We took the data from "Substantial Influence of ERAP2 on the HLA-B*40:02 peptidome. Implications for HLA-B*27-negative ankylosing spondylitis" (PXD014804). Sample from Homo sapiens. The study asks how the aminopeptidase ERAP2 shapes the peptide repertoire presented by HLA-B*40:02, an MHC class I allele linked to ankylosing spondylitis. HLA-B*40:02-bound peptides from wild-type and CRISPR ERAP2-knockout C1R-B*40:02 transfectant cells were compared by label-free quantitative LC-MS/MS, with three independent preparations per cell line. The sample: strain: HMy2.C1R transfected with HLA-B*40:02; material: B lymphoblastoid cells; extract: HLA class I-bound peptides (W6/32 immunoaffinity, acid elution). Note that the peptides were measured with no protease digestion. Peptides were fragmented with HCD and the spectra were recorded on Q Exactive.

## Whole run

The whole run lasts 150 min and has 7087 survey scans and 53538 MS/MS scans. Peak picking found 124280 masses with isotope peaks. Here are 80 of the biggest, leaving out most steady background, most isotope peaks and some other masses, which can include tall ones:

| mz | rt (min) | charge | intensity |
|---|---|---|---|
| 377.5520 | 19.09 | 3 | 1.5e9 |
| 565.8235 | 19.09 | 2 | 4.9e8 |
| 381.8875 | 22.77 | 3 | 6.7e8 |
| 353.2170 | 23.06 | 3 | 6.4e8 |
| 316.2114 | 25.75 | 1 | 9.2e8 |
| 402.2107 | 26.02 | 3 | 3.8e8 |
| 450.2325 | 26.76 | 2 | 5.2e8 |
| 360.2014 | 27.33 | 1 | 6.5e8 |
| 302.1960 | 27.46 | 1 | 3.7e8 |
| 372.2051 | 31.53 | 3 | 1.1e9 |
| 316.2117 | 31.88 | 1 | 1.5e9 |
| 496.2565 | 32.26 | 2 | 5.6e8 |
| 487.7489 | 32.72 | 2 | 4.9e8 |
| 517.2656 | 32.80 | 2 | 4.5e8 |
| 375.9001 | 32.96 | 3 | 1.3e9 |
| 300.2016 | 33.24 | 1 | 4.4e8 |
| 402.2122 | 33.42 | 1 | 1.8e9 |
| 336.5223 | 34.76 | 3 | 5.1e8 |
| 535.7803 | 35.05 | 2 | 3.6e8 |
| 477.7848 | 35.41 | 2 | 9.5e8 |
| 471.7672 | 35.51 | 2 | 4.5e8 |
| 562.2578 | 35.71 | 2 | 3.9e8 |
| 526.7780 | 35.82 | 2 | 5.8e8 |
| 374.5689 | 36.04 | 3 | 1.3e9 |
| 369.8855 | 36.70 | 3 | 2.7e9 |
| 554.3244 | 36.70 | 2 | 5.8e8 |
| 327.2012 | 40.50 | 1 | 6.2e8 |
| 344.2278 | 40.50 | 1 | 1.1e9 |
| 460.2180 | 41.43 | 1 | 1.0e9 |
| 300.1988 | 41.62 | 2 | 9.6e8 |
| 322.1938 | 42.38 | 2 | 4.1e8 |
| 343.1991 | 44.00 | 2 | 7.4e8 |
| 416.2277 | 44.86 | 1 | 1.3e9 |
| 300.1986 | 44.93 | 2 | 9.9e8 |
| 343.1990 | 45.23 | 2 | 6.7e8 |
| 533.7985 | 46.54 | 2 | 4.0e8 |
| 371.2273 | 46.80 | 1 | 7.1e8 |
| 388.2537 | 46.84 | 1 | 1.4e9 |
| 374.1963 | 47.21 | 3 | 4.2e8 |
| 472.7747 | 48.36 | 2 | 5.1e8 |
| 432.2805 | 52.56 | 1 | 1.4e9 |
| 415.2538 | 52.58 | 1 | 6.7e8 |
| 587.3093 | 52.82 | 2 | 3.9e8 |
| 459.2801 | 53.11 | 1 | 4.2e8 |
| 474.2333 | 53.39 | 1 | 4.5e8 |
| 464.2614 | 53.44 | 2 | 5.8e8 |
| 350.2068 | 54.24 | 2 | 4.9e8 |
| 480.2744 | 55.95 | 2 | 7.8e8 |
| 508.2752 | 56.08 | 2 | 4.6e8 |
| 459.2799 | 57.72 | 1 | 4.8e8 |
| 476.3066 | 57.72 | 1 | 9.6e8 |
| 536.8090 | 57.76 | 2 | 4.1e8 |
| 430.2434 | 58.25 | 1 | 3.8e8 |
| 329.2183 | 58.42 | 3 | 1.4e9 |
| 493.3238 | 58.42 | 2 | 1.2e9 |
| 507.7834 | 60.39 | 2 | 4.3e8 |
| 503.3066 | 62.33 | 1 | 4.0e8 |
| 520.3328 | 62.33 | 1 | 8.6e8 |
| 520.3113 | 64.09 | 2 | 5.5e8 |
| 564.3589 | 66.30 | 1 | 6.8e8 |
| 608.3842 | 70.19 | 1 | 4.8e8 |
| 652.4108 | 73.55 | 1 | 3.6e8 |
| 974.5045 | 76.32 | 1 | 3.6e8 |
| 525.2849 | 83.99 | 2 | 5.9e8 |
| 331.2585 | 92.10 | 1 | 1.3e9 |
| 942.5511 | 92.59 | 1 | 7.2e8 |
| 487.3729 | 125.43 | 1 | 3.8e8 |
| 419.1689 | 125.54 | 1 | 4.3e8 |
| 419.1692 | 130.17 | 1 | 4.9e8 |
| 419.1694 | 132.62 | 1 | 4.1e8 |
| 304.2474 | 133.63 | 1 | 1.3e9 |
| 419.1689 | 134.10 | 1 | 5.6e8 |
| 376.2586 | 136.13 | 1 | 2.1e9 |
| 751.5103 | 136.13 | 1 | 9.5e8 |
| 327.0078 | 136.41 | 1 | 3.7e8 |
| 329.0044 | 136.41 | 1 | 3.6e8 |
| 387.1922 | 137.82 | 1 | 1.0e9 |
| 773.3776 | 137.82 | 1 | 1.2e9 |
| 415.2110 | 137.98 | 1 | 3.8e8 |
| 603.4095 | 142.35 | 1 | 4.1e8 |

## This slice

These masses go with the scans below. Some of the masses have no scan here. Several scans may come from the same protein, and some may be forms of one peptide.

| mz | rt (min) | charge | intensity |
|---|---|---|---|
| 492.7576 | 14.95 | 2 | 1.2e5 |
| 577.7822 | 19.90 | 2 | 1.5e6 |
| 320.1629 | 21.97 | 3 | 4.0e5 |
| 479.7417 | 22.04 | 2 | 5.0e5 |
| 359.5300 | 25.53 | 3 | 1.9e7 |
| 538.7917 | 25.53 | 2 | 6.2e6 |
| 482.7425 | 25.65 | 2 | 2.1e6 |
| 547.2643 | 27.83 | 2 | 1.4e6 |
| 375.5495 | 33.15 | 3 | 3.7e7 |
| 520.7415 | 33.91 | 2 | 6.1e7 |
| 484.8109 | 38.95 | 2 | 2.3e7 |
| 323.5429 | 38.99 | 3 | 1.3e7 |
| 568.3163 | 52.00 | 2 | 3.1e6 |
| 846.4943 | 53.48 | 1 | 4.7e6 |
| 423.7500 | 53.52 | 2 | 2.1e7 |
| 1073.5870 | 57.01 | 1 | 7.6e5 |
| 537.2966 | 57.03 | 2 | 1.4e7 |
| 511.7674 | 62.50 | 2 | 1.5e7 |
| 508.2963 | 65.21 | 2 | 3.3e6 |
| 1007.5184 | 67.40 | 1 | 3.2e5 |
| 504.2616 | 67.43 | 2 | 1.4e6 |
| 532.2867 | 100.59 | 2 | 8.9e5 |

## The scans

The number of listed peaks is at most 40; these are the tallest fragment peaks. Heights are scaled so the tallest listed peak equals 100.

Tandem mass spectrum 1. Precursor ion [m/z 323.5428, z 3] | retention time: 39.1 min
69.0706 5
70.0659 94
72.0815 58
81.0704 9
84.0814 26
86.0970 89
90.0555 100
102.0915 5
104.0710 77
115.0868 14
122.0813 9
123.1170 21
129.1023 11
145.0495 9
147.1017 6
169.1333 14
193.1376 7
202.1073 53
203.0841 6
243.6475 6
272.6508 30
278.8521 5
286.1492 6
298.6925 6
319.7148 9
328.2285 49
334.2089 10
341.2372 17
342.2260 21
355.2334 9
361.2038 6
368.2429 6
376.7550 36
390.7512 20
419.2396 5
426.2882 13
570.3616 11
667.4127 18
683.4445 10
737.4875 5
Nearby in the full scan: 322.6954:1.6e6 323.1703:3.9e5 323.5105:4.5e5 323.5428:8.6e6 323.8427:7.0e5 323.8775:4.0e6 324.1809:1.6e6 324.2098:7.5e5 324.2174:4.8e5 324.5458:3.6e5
Fragment ions: 70.0659 [imm(P)], 72.0815 [imm(V)], 84.0814 [imm(K-NH3)], 86.0970 [imm(L/I)], 90.0555 [y1], 342.2260 [b6++], 390.7512 [b7++], 683.4445 [b6]
Assignment: KEKLIAPVA (prob. 0.90)

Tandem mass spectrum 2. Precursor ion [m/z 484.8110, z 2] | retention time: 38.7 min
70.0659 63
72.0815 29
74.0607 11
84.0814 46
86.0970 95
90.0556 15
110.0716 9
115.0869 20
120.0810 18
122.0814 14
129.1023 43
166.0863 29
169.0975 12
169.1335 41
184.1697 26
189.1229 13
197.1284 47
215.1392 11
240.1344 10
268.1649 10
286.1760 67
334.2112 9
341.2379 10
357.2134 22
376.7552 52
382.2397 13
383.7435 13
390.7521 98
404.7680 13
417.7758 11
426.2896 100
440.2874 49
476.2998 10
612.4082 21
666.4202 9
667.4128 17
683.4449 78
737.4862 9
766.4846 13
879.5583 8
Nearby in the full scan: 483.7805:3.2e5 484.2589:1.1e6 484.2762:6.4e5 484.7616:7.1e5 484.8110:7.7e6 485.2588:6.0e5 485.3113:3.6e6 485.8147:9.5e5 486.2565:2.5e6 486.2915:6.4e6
Same neutral mass as scan 1, at another charge and at about the same time. Shared peaks include scan 1's b6, b7++ and y1.
Fragment ions: 70.0659 [imm(P)], 72.0815 [imm(V)], 84.0814 [imm(K-NH3)], 86.0970 [imm(L/I)], 90.0556 [y1], 169.0975 [int AP], 169.1335 [int PV-CO], 189.1229 [y2], 197.1284 [int PV], 240.1344 [b2-H2O], 268.1649 [y3-H2O], 286.1760 [y3], 357.2134 [y4], 382.2397 [b7-NH3++], 390.7521 [b7++], 440.2874 [b8++], 476.2998 [parent-NH3++], 612.4082 [b5], 666.4202 [b6-NH3], 683.4449 [b6], 879.5583 [b8]
Assignment: KEKLIAPVA (prob. 0.99)

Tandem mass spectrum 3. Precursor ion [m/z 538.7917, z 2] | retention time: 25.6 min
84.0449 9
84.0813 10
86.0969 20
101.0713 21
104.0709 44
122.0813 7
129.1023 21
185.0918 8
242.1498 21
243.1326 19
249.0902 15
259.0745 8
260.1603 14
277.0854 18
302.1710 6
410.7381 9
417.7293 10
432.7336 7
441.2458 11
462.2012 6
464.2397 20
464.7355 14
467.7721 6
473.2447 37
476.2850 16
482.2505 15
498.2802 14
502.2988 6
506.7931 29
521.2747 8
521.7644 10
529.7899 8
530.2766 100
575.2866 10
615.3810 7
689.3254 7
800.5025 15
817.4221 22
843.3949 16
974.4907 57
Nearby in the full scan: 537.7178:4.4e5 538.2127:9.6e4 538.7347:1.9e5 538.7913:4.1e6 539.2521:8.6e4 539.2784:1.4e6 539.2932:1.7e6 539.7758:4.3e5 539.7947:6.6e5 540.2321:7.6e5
Fragment ions: 84.0449 [imm(E-H2O)], 84.0813 [imm(K-NH3)], 86.0969 [imm(L/I)], 101.0713 [imm(Q)], 242.1498 [y2-H2O], 243.1326 [y2-NH3], 249.0902 [a2], 259.0745 [b2-H2O], 260.1603 [y2], 277.0854 [b2], 462.2012 [b4], 464.2397 [b8-H2O++], 464.7355 [b8-NH3++], 473.2447 [b8++], 502.2988 [y4], 506.7931 [parent-CH4SO++], 529.7899 [parent-H2O++], 530.2766 [parent-NH3++], 575.2866 [b5], 615.3810 [y5], 689.3254 [b6], 800.5025 [y7], 817.4221 [b7]
Assignment: M[Oxidation]EGKINKQL (prob. 0.99)

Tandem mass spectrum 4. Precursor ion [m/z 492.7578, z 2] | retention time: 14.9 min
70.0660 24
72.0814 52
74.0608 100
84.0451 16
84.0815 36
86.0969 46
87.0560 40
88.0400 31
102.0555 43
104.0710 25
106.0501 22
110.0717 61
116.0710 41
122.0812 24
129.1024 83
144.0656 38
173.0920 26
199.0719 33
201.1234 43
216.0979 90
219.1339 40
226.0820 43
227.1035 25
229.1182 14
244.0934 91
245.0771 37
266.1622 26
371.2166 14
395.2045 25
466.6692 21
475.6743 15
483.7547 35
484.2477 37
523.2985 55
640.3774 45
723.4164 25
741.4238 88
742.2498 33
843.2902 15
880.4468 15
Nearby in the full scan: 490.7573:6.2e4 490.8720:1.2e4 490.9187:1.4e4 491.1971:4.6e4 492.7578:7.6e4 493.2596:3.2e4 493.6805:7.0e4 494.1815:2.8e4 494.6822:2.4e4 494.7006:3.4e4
Fragment ions: 72.0814 [imm(V)], 74.0608 [imm(T)], 84.0451 [imm(E-H2O)], 84.0815 [imm(K-NH3)], 87.0560 [a1], 102.0555 [imm(E)], 110.0717 [imm(H)], 201.1234 [y2-H2O], 216.0979 [a2], 219.1339 [y2], 226.0820 [b2-H2O], 244.0934 [b2], 266.1622 [int HK], 371.2166 [y7++], 395.2045 [int TGVH], 483.7547 [parent-H2O++], 484.2477 [parent-NH3++], 640.3774 [y6], 723.4164 [y7-H2O], 741.4238 [y7]
Assignment: NETGVHKTV (prob. 0.65)

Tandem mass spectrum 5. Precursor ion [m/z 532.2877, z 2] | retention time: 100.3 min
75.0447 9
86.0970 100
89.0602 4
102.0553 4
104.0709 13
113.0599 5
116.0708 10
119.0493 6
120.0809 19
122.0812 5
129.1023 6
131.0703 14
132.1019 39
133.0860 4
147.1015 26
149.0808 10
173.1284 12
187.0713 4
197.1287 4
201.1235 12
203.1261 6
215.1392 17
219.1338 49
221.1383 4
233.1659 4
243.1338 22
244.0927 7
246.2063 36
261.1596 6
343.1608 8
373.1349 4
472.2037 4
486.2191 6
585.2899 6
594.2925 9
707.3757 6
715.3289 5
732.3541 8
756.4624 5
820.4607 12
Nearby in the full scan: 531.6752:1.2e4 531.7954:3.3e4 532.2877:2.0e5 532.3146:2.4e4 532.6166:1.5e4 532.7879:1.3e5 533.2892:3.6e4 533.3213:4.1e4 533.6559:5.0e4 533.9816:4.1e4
Fragment ions: 86.0970 [imm(L/I)], 102.0553 [imm(E)], 120.0809 [imm(F)], 132.1019 [y1], 201.1235 [y2-H2O], 215.1392 [a2], 219.1338 [y2], 233.1659 [int FL-CO], 243.1338 [b2], 244.0927 [int EN], 261.1596 [int FL], 343.1608 [int NEV], 373.1349 [int ENE], 472.2037 [int ENEV], 486.2191 [b4], 585.2899 [b5], 715.3289 [b6-NH3], 732.3541 [b6]
Assignment: IENEVFLSL (prob. 0.99)

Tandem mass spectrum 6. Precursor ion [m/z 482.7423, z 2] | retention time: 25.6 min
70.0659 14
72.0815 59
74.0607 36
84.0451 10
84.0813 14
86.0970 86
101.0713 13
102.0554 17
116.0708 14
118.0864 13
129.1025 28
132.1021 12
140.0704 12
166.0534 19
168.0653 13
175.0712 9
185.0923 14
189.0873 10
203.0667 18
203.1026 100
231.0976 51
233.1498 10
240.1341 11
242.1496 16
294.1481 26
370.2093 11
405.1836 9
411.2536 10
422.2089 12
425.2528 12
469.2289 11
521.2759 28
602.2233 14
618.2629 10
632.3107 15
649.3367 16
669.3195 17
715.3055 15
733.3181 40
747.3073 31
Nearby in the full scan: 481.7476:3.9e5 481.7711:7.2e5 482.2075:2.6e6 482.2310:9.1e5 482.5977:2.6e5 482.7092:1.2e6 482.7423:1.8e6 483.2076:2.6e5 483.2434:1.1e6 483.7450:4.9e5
Fragment ions: 72.0815 [imm(V)], 84.0451 [imm(Q-NH3)], 84.0813 [imm(K-NH3)], 86.0970 [imm(L/I)], 101.0713 [imm(Q)], 102.0554 [y1-CH4SO], 166.0534 [y1], 175.0712 [a2], 203.0667 [b2], 294.1481 [y2], 405.1836 [y3-NH3], 422.2089 [y3], 521.2759 [y4], 632.3107 [y5-NH3], 649.3367 [y5]
Assignment: SDLQVQKM[Oxidation] (prob. 0.99)

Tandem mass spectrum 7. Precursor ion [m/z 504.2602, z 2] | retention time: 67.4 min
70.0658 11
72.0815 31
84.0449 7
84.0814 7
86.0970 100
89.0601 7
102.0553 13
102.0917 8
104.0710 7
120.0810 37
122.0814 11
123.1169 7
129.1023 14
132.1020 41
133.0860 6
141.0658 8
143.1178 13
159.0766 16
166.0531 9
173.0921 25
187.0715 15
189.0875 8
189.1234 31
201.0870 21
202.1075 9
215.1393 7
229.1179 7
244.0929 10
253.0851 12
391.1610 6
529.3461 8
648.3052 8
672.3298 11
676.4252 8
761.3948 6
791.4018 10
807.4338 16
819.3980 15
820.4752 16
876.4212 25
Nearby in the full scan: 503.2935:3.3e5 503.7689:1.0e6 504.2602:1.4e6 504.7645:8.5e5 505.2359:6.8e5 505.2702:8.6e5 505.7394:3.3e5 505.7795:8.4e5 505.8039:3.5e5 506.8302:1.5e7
Fragment ions: 72.0815 [imm(V)], 84.0449 [imm(E-H2O)], 86.0970 [imm(L/I)], 102.0553 [imm(E)], 120.0810 [imm(F)], 132.1020 [y1], 173.0921 [a2], 189.1234 [y2], 201.0870 [b2], 672.3298 [b6], 791.4018 [a7], 807.4338 [y7], 819.3980 [b7], 876.4212 [b8]
Assignment: AEERVSFGL (prob. 0.99)

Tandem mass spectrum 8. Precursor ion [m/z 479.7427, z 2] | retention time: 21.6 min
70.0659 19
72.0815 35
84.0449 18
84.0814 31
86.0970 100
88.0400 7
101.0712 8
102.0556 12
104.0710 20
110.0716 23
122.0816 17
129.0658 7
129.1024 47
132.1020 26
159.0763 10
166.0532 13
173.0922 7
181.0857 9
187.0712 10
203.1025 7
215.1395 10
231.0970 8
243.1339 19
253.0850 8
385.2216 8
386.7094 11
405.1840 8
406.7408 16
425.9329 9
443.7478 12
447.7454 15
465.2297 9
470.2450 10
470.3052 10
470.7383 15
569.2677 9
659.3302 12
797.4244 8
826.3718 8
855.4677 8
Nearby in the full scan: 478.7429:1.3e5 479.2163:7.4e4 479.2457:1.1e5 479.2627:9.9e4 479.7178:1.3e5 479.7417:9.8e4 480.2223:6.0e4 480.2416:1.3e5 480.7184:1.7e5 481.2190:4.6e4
Fragment ions: 84.0449 [imm(E-H2O)], 86.0970 [imm(L/I)], 102.0556 [imm(E)], 110.0716 [imm(H)], 159.0763 [a2], 166.0532 [y1], 187.0712 [b2], 253.0850 [y2], 386.7094 [y6++], 447.7454 [parent-CH4SO++], 470.7383 [parent-H2O++], 659.3302 [y5]
Assignment: GEILRHSM[Oxidation] (prob. 0.99)

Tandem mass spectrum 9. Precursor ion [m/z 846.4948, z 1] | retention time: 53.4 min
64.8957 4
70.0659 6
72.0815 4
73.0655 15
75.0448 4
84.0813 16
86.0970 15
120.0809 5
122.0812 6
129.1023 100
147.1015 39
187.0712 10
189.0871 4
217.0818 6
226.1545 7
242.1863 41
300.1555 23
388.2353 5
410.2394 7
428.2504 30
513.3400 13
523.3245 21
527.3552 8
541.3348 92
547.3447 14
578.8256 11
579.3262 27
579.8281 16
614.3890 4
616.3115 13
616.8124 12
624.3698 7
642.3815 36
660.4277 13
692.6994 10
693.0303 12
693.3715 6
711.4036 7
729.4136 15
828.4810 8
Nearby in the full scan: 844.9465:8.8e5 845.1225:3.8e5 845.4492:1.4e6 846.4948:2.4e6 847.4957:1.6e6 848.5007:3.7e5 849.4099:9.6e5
Fragment ions: 72.0815 [imm(V)], 84.0813 [imm(K-NH3)], 86.0970 [imm(L/I)], 187.0712 [b2], 189.0871 [int TS], 242.1863 [int LK], 300.1555 [b3], 410.2394 [b4-H2O], 428.2504 [b4], 513.3400 [a5], 523.3245 [b5-H2O], 541.3348 [b5], 547.3447 [y5], 614.3890 [a6], 624.3698 [b6-H2O], 642.3815 [b6], 660.4277 [y6], 711.4036 [b7-H2O], 729.4136 [b7], 828.4810 [parent-H2O]
Assignment: GELKITSV (prob. 0.99)

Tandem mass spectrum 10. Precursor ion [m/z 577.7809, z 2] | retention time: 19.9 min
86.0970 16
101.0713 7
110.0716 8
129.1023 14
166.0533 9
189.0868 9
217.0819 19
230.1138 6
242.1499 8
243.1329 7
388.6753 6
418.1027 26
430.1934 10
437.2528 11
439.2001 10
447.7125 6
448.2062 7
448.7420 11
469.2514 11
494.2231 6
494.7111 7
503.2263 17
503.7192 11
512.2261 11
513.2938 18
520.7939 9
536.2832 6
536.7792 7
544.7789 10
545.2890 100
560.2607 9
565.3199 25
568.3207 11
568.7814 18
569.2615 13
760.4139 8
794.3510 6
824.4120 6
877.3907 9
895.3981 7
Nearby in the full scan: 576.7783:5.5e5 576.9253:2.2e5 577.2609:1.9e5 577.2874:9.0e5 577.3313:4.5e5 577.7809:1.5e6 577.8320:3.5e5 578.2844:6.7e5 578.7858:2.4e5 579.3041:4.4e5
Fragment ions: 86.0970 [imm(L/I)], 101.0713 [imm(Q)], 110.0716 [imm(H)], 242.1499 [y2-H2O], 243.1329 [y2-NH3], 388.6753 [b6-H2O++], 439.2001 [b7-H2O++], 448.2062 [b7++], 448.7420 [y7++], 503.2263 [b8-H2O++], 503.7192 [b8-NH3++], 512.2261 [b8++], 568.7814 [parent-H2O++], 569.2615 [parent-NH3++], 794.3510 [b6], 877.3907 [b7-H2O], 895.3981 [b7]
Assignment: EEHRNQTQL (prob. 0.99)

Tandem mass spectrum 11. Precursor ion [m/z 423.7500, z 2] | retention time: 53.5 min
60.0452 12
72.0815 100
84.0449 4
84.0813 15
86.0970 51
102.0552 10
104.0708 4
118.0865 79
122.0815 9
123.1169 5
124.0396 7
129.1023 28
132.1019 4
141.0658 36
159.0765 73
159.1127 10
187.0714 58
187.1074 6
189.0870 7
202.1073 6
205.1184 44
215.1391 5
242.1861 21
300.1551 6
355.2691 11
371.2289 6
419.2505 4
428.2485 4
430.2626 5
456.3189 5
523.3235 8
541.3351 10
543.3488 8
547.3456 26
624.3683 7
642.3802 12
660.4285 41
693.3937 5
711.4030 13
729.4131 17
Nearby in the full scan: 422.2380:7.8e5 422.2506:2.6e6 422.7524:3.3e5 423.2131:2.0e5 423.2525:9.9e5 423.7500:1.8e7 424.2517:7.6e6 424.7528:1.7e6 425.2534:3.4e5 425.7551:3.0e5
The same neutral mass as scan 9, in a different charge state and at about the same time. Recurring here: that scan's b2, b3, b4, b5, b6, b7, y5 and y6.
Fragment ions: 60.0452 [imm(S)], 72.0815 [imm(V)], 84.0449 [imm(E-H2O)], 84.0813 [imm(K-NH3)], 86.0970 [imm(L/I)], 102.0552 [imm(E)], 118.0865 [y1], 159.0765 [a2], 187.0714 [b2], 187.1074 [y2-H2O], 189.0870 [int TS], 205.1184 [y2], 215.1391 [int IT], 242.1861 [int LK], 300.1551 [b3], 355.2691 [int LKI], 371.2289 [int ELK], 419.2505 [y4], 428.2485 [b4], 430.2626 [int KITS], 456.3189 [int LKIT], 523.3235 [b5-H2O], 541.3351 [b5], 547.3456 [y5], 624.3683 [b6-H2O], 642.3802 [b6], 660.4285 [y6], 711.4030 [b7-H2O], 729.4131 [b7]
Assignment: GELKITSV (prob. 0.99)

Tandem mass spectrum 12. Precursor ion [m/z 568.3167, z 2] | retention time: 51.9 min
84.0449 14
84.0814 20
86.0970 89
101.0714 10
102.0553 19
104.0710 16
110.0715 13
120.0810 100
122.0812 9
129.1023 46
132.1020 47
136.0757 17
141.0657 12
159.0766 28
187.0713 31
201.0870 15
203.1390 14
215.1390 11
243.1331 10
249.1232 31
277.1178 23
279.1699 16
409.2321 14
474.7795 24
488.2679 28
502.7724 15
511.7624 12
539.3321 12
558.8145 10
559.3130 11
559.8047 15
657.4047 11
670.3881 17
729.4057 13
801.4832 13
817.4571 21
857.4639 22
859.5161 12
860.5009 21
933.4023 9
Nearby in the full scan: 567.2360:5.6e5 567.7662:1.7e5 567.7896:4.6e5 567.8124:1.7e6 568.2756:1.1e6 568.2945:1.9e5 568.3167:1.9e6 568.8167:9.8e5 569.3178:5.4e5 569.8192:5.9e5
Fragment ions: 84.0449 [imm(E-H2O)], 84.0814 [imm(K-NH3)], 86.0970 [imm(L/I)], 101.0714 [imm(Q)], 102.0553 [imm(E)], 120.0810 [imm(F)], 132.1020 [y1], 249.1232 [a2], 277.1178 [b2], 279.1699 [y2], 502.7724 [b8++], 559.3130 [parent-H2O++], 559.8047 [parent-NH3++], 729.4057 [b6], 857.4639 [b7], 859.5161 [y7]
Assignment: FEKRPAQFL (prob. 0.95)

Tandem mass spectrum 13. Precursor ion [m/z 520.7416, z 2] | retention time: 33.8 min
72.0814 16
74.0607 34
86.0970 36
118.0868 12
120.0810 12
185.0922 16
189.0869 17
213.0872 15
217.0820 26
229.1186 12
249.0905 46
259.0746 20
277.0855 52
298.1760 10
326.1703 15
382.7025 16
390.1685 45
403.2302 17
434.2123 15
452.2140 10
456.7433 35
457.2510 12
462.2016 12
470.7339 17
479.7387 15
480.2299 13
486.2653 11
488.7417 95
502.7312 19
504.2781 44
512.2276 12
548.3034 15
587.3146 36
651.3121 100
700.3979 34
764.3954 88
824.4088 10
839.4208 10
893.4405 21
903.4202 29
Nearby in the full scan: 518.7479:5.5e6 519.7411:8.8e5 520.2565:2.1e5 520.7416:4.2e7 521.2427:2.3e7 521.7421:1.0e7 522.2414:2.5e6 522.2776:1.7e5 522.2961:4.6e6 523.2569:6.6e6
Fragment ions: 72.0814 [imm(V)], 86.0970 [imm(L/I)], 118.0868 [y1], 120.0810 [imm(F)], 213.0872 [b2-CH4SO], 249.0905 [a2], 259.0746 [b2-H2O], 277.0855 [b2], 326.1703 [b3-CH4SO], 390.1685 [b3], 488.7417 [parent-CH4SO++], 512.2276 [parent-NH3++], 651.3121 [y6], 764.3954 [y7], 893.4405 [y8]
Assignment: M[Oxidation]ELASMPFV (prob. 0.50)

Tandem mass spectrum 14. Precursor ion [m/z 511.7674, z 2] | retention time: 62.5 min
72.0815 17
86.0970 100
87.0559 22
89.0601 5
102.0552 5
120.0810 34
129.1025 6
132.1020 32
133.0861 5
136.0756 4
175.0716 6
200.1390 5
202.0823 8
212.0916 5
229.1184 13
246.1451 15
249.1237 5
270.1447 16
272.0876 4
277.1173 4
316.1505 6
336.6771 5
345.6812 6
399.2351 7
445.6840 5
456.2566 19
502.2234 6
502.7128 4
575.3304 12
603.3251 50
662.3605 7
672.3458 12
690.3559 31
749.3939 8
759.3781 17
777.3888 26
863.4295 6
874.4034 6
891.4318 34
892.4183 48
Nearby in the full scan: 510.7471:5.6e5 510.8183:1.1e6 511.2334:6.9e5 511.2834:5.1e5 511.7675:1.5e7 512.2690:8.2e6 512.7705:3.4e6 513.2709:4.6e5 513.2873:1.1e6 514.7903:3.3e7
Fragment ions: 86.0970 [imm(L/I)], 87.0559 [imm(N)], 102.0552 [imm(E)], 120.0810 [imm(F)], 132.1020 [y1], 175.0716 [int SS], 202.0823 [int SN], 229.1184 [y2-NH3], 246.1451 [y2], 316.1505 [y3-NH3], 336.6771 [b6-H2O++], 345.6812 [b6++], 399.2351 [b3], 456.2566 [b4], 575.3304 [a5], 603.3251 [b5], 662.3605 [a6], 672.3458 [b6-H2O], 690.3559 [b6], 749.3939 [a7], 759.3781 [b7-H2O], 777.3888 [b7], 874.4034 [b8-NH3], 891.4318 [b8]
Assignment: RELGFSSNL (prob. 0.99)

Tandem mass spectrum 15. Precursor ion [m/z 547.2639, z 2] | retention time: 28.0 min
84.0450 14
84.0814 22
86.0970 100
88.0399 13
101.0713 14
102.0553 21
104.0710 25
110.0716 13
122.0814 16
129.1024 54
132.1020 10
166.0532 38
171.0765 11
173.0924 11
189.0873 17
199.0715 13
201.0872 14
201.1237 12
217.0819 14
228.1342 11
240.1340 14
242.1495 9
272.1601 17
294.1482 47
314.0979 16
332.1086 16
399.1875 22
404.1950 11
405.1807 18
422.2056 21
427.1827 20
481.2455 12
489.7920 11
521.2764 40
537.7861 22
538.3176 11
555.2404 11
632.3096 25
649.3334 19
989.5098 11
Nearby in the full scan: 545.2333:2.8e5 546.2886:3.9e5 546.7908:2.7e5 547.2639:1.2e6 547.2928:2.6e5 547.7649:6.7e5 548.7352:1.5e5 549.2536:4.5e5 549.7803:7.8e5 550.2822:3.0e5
Relative to scan 6, this peptide measures about 129.04 Da heavier. Recurring here: that scan's y1, y2, y3, y4 and y5. Moved by the same mass: scan 6's b2 to 332.1086 (b3 here).
Fragment ions: 84.0450 [imm(E-H2O)], 84.0814 [imm(K-NH3)], 86.0970 [imm(L/I)], 88.0399 [imm(D)], 101.0713 [imm(Q)], 102.0553 [a1], 166.0532 [y1], 189.0873 [a2], 199.0715 [b2-H2O], 217.0819 [b2], 228.1342 [int QV], 242.1495 [int LQ], 294.1482 [y2], 314.0979 [b3-H2O], 332.1086 [b3], 404.1950 [y3-H2O], 405.1807 [y3-NH3], 422.2056 [y3], 427.1827 [b4-H2O], 521.2764 [y4], 555.2404 [b5-H2O], 632.3096 [y5-NH3], 649.3334 [y5]
Assignment: ESDLQVQKM[Oxidation] (prob. 0.99)

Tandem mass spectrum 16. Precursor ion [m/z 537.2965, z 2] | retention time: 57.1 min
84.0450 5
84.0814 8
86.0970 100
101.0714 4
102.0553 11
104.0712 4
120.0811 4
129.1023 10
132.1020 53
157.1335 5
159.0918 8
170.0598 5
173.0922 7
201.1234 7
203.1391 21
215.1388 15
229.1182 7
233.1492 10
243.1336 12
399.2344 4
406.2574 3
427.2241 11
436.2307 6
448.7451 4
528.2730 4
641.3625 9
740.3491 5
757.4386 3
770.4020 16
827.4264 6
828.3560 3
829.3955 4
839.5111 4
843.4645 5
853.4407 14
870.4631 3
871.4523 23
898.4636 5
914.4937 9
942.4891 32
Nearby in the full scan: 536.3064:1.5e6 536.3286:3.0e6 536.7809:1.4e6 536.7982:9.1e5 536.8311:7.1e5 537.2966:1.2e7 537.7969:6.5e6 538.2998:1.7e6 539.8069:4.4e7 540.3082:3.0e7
Fragment ions: 84.0450 [imm(E-H2O)], 86.0970 [imm(L/I)], 102.0553 [imm(E)], 132.1020 [y1], 173.0922 [int TA], 203.1391 [y2], 215.1388 [a2], 243.1336 [b2], 399.2344 [b3], 427.2241 [b7-H2O++], 436.2307 [b7++], 641.3625 [b5], 770.4020 [b6], 853.4407 [b7-H2O], 871.4523 [b7], 914.4937 [a8], 942.4891 [b8]
Assignment: LERIEETAL (prob. 0.99)

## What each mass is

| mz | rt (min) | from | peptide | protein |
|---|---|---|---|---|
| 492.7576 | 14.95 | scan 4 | NETGVHKTV (uncertain) | BTAF1, if the peptide is right |
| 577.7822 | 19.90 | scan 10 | EEHRNQTQL | STK10 |
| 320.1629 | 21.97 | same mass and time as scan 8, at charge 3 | GEILRHSM[Oxidation] | APOBEC3G |
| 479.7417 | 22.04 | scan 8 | GEILRHSM[Oxidation] | APOBEC3G |
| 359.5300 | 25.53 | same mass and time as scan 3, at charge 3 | M[Oxidation]EGKINKQL | NOP58 |
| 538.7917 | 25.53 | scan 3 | M[Oxidation]EGKINKQL | NOP58 |
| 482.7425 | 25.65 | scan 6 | SDLQVQKM[Oxidation] | WDFY4 |
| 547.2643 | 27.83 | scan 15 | ESDLQVQKM[Oxidation] | WDFY4 |
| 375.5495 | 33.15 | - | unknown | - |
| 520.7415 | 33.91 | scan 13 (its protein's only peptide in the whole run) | M[Oxidation]ELASMPFV (only a guess) | CFAP44, if the peptide is right (rests on one peptide) |
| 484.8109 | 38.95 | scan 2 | KEKLIAPVA | LDHB |
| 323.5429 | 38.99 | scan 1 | KEKLIAPVA | LDHB |
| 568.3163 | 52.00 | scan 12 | FEKRPAQFL | LRRC41 |
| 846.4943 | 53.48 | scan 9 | GELKITSV | VAV1 |
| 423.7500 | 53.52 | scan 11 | GELKITSV | VAV1 |
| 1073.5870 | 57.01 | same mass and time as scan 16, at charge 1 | LERIEETAL | LRRC41 |
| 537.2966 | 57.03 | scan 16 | LERIEETAL | LRRC41 |
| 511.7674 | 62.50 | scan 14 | RELGFSSNL | SELENOF |
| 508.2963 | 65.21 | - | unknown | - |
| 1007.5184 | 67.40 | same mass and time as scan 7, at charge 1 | AEERVSFGL | WDFY4 |
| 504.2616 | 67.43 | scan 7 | AEERVSFGL | WDFY4 |
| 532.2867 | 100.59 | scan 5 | IENEVFLSL | LDHB |

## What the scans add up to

- Scans 1, 2 and 5: 2 peptides of L-lactate dehydrogenase B chain (LDHB, P07195). These scans cover residues 5-13 and 284-292 of its 334 residues.
- Scans 6, 7 and 15: 3 peptides of WD repeat- and FYVE domain-containing protein 4 (WDFY4, Q6ZS81). These scans cover residues 186-194 and 1282-1290 of its 3184 residues.
- Scans 12 and 16: 2 peptides of Leucine-rich repeat-containing protein 41 (LRRC41, Q15345). These scans cover residues 85-93 and 683-691 of its 812 residues.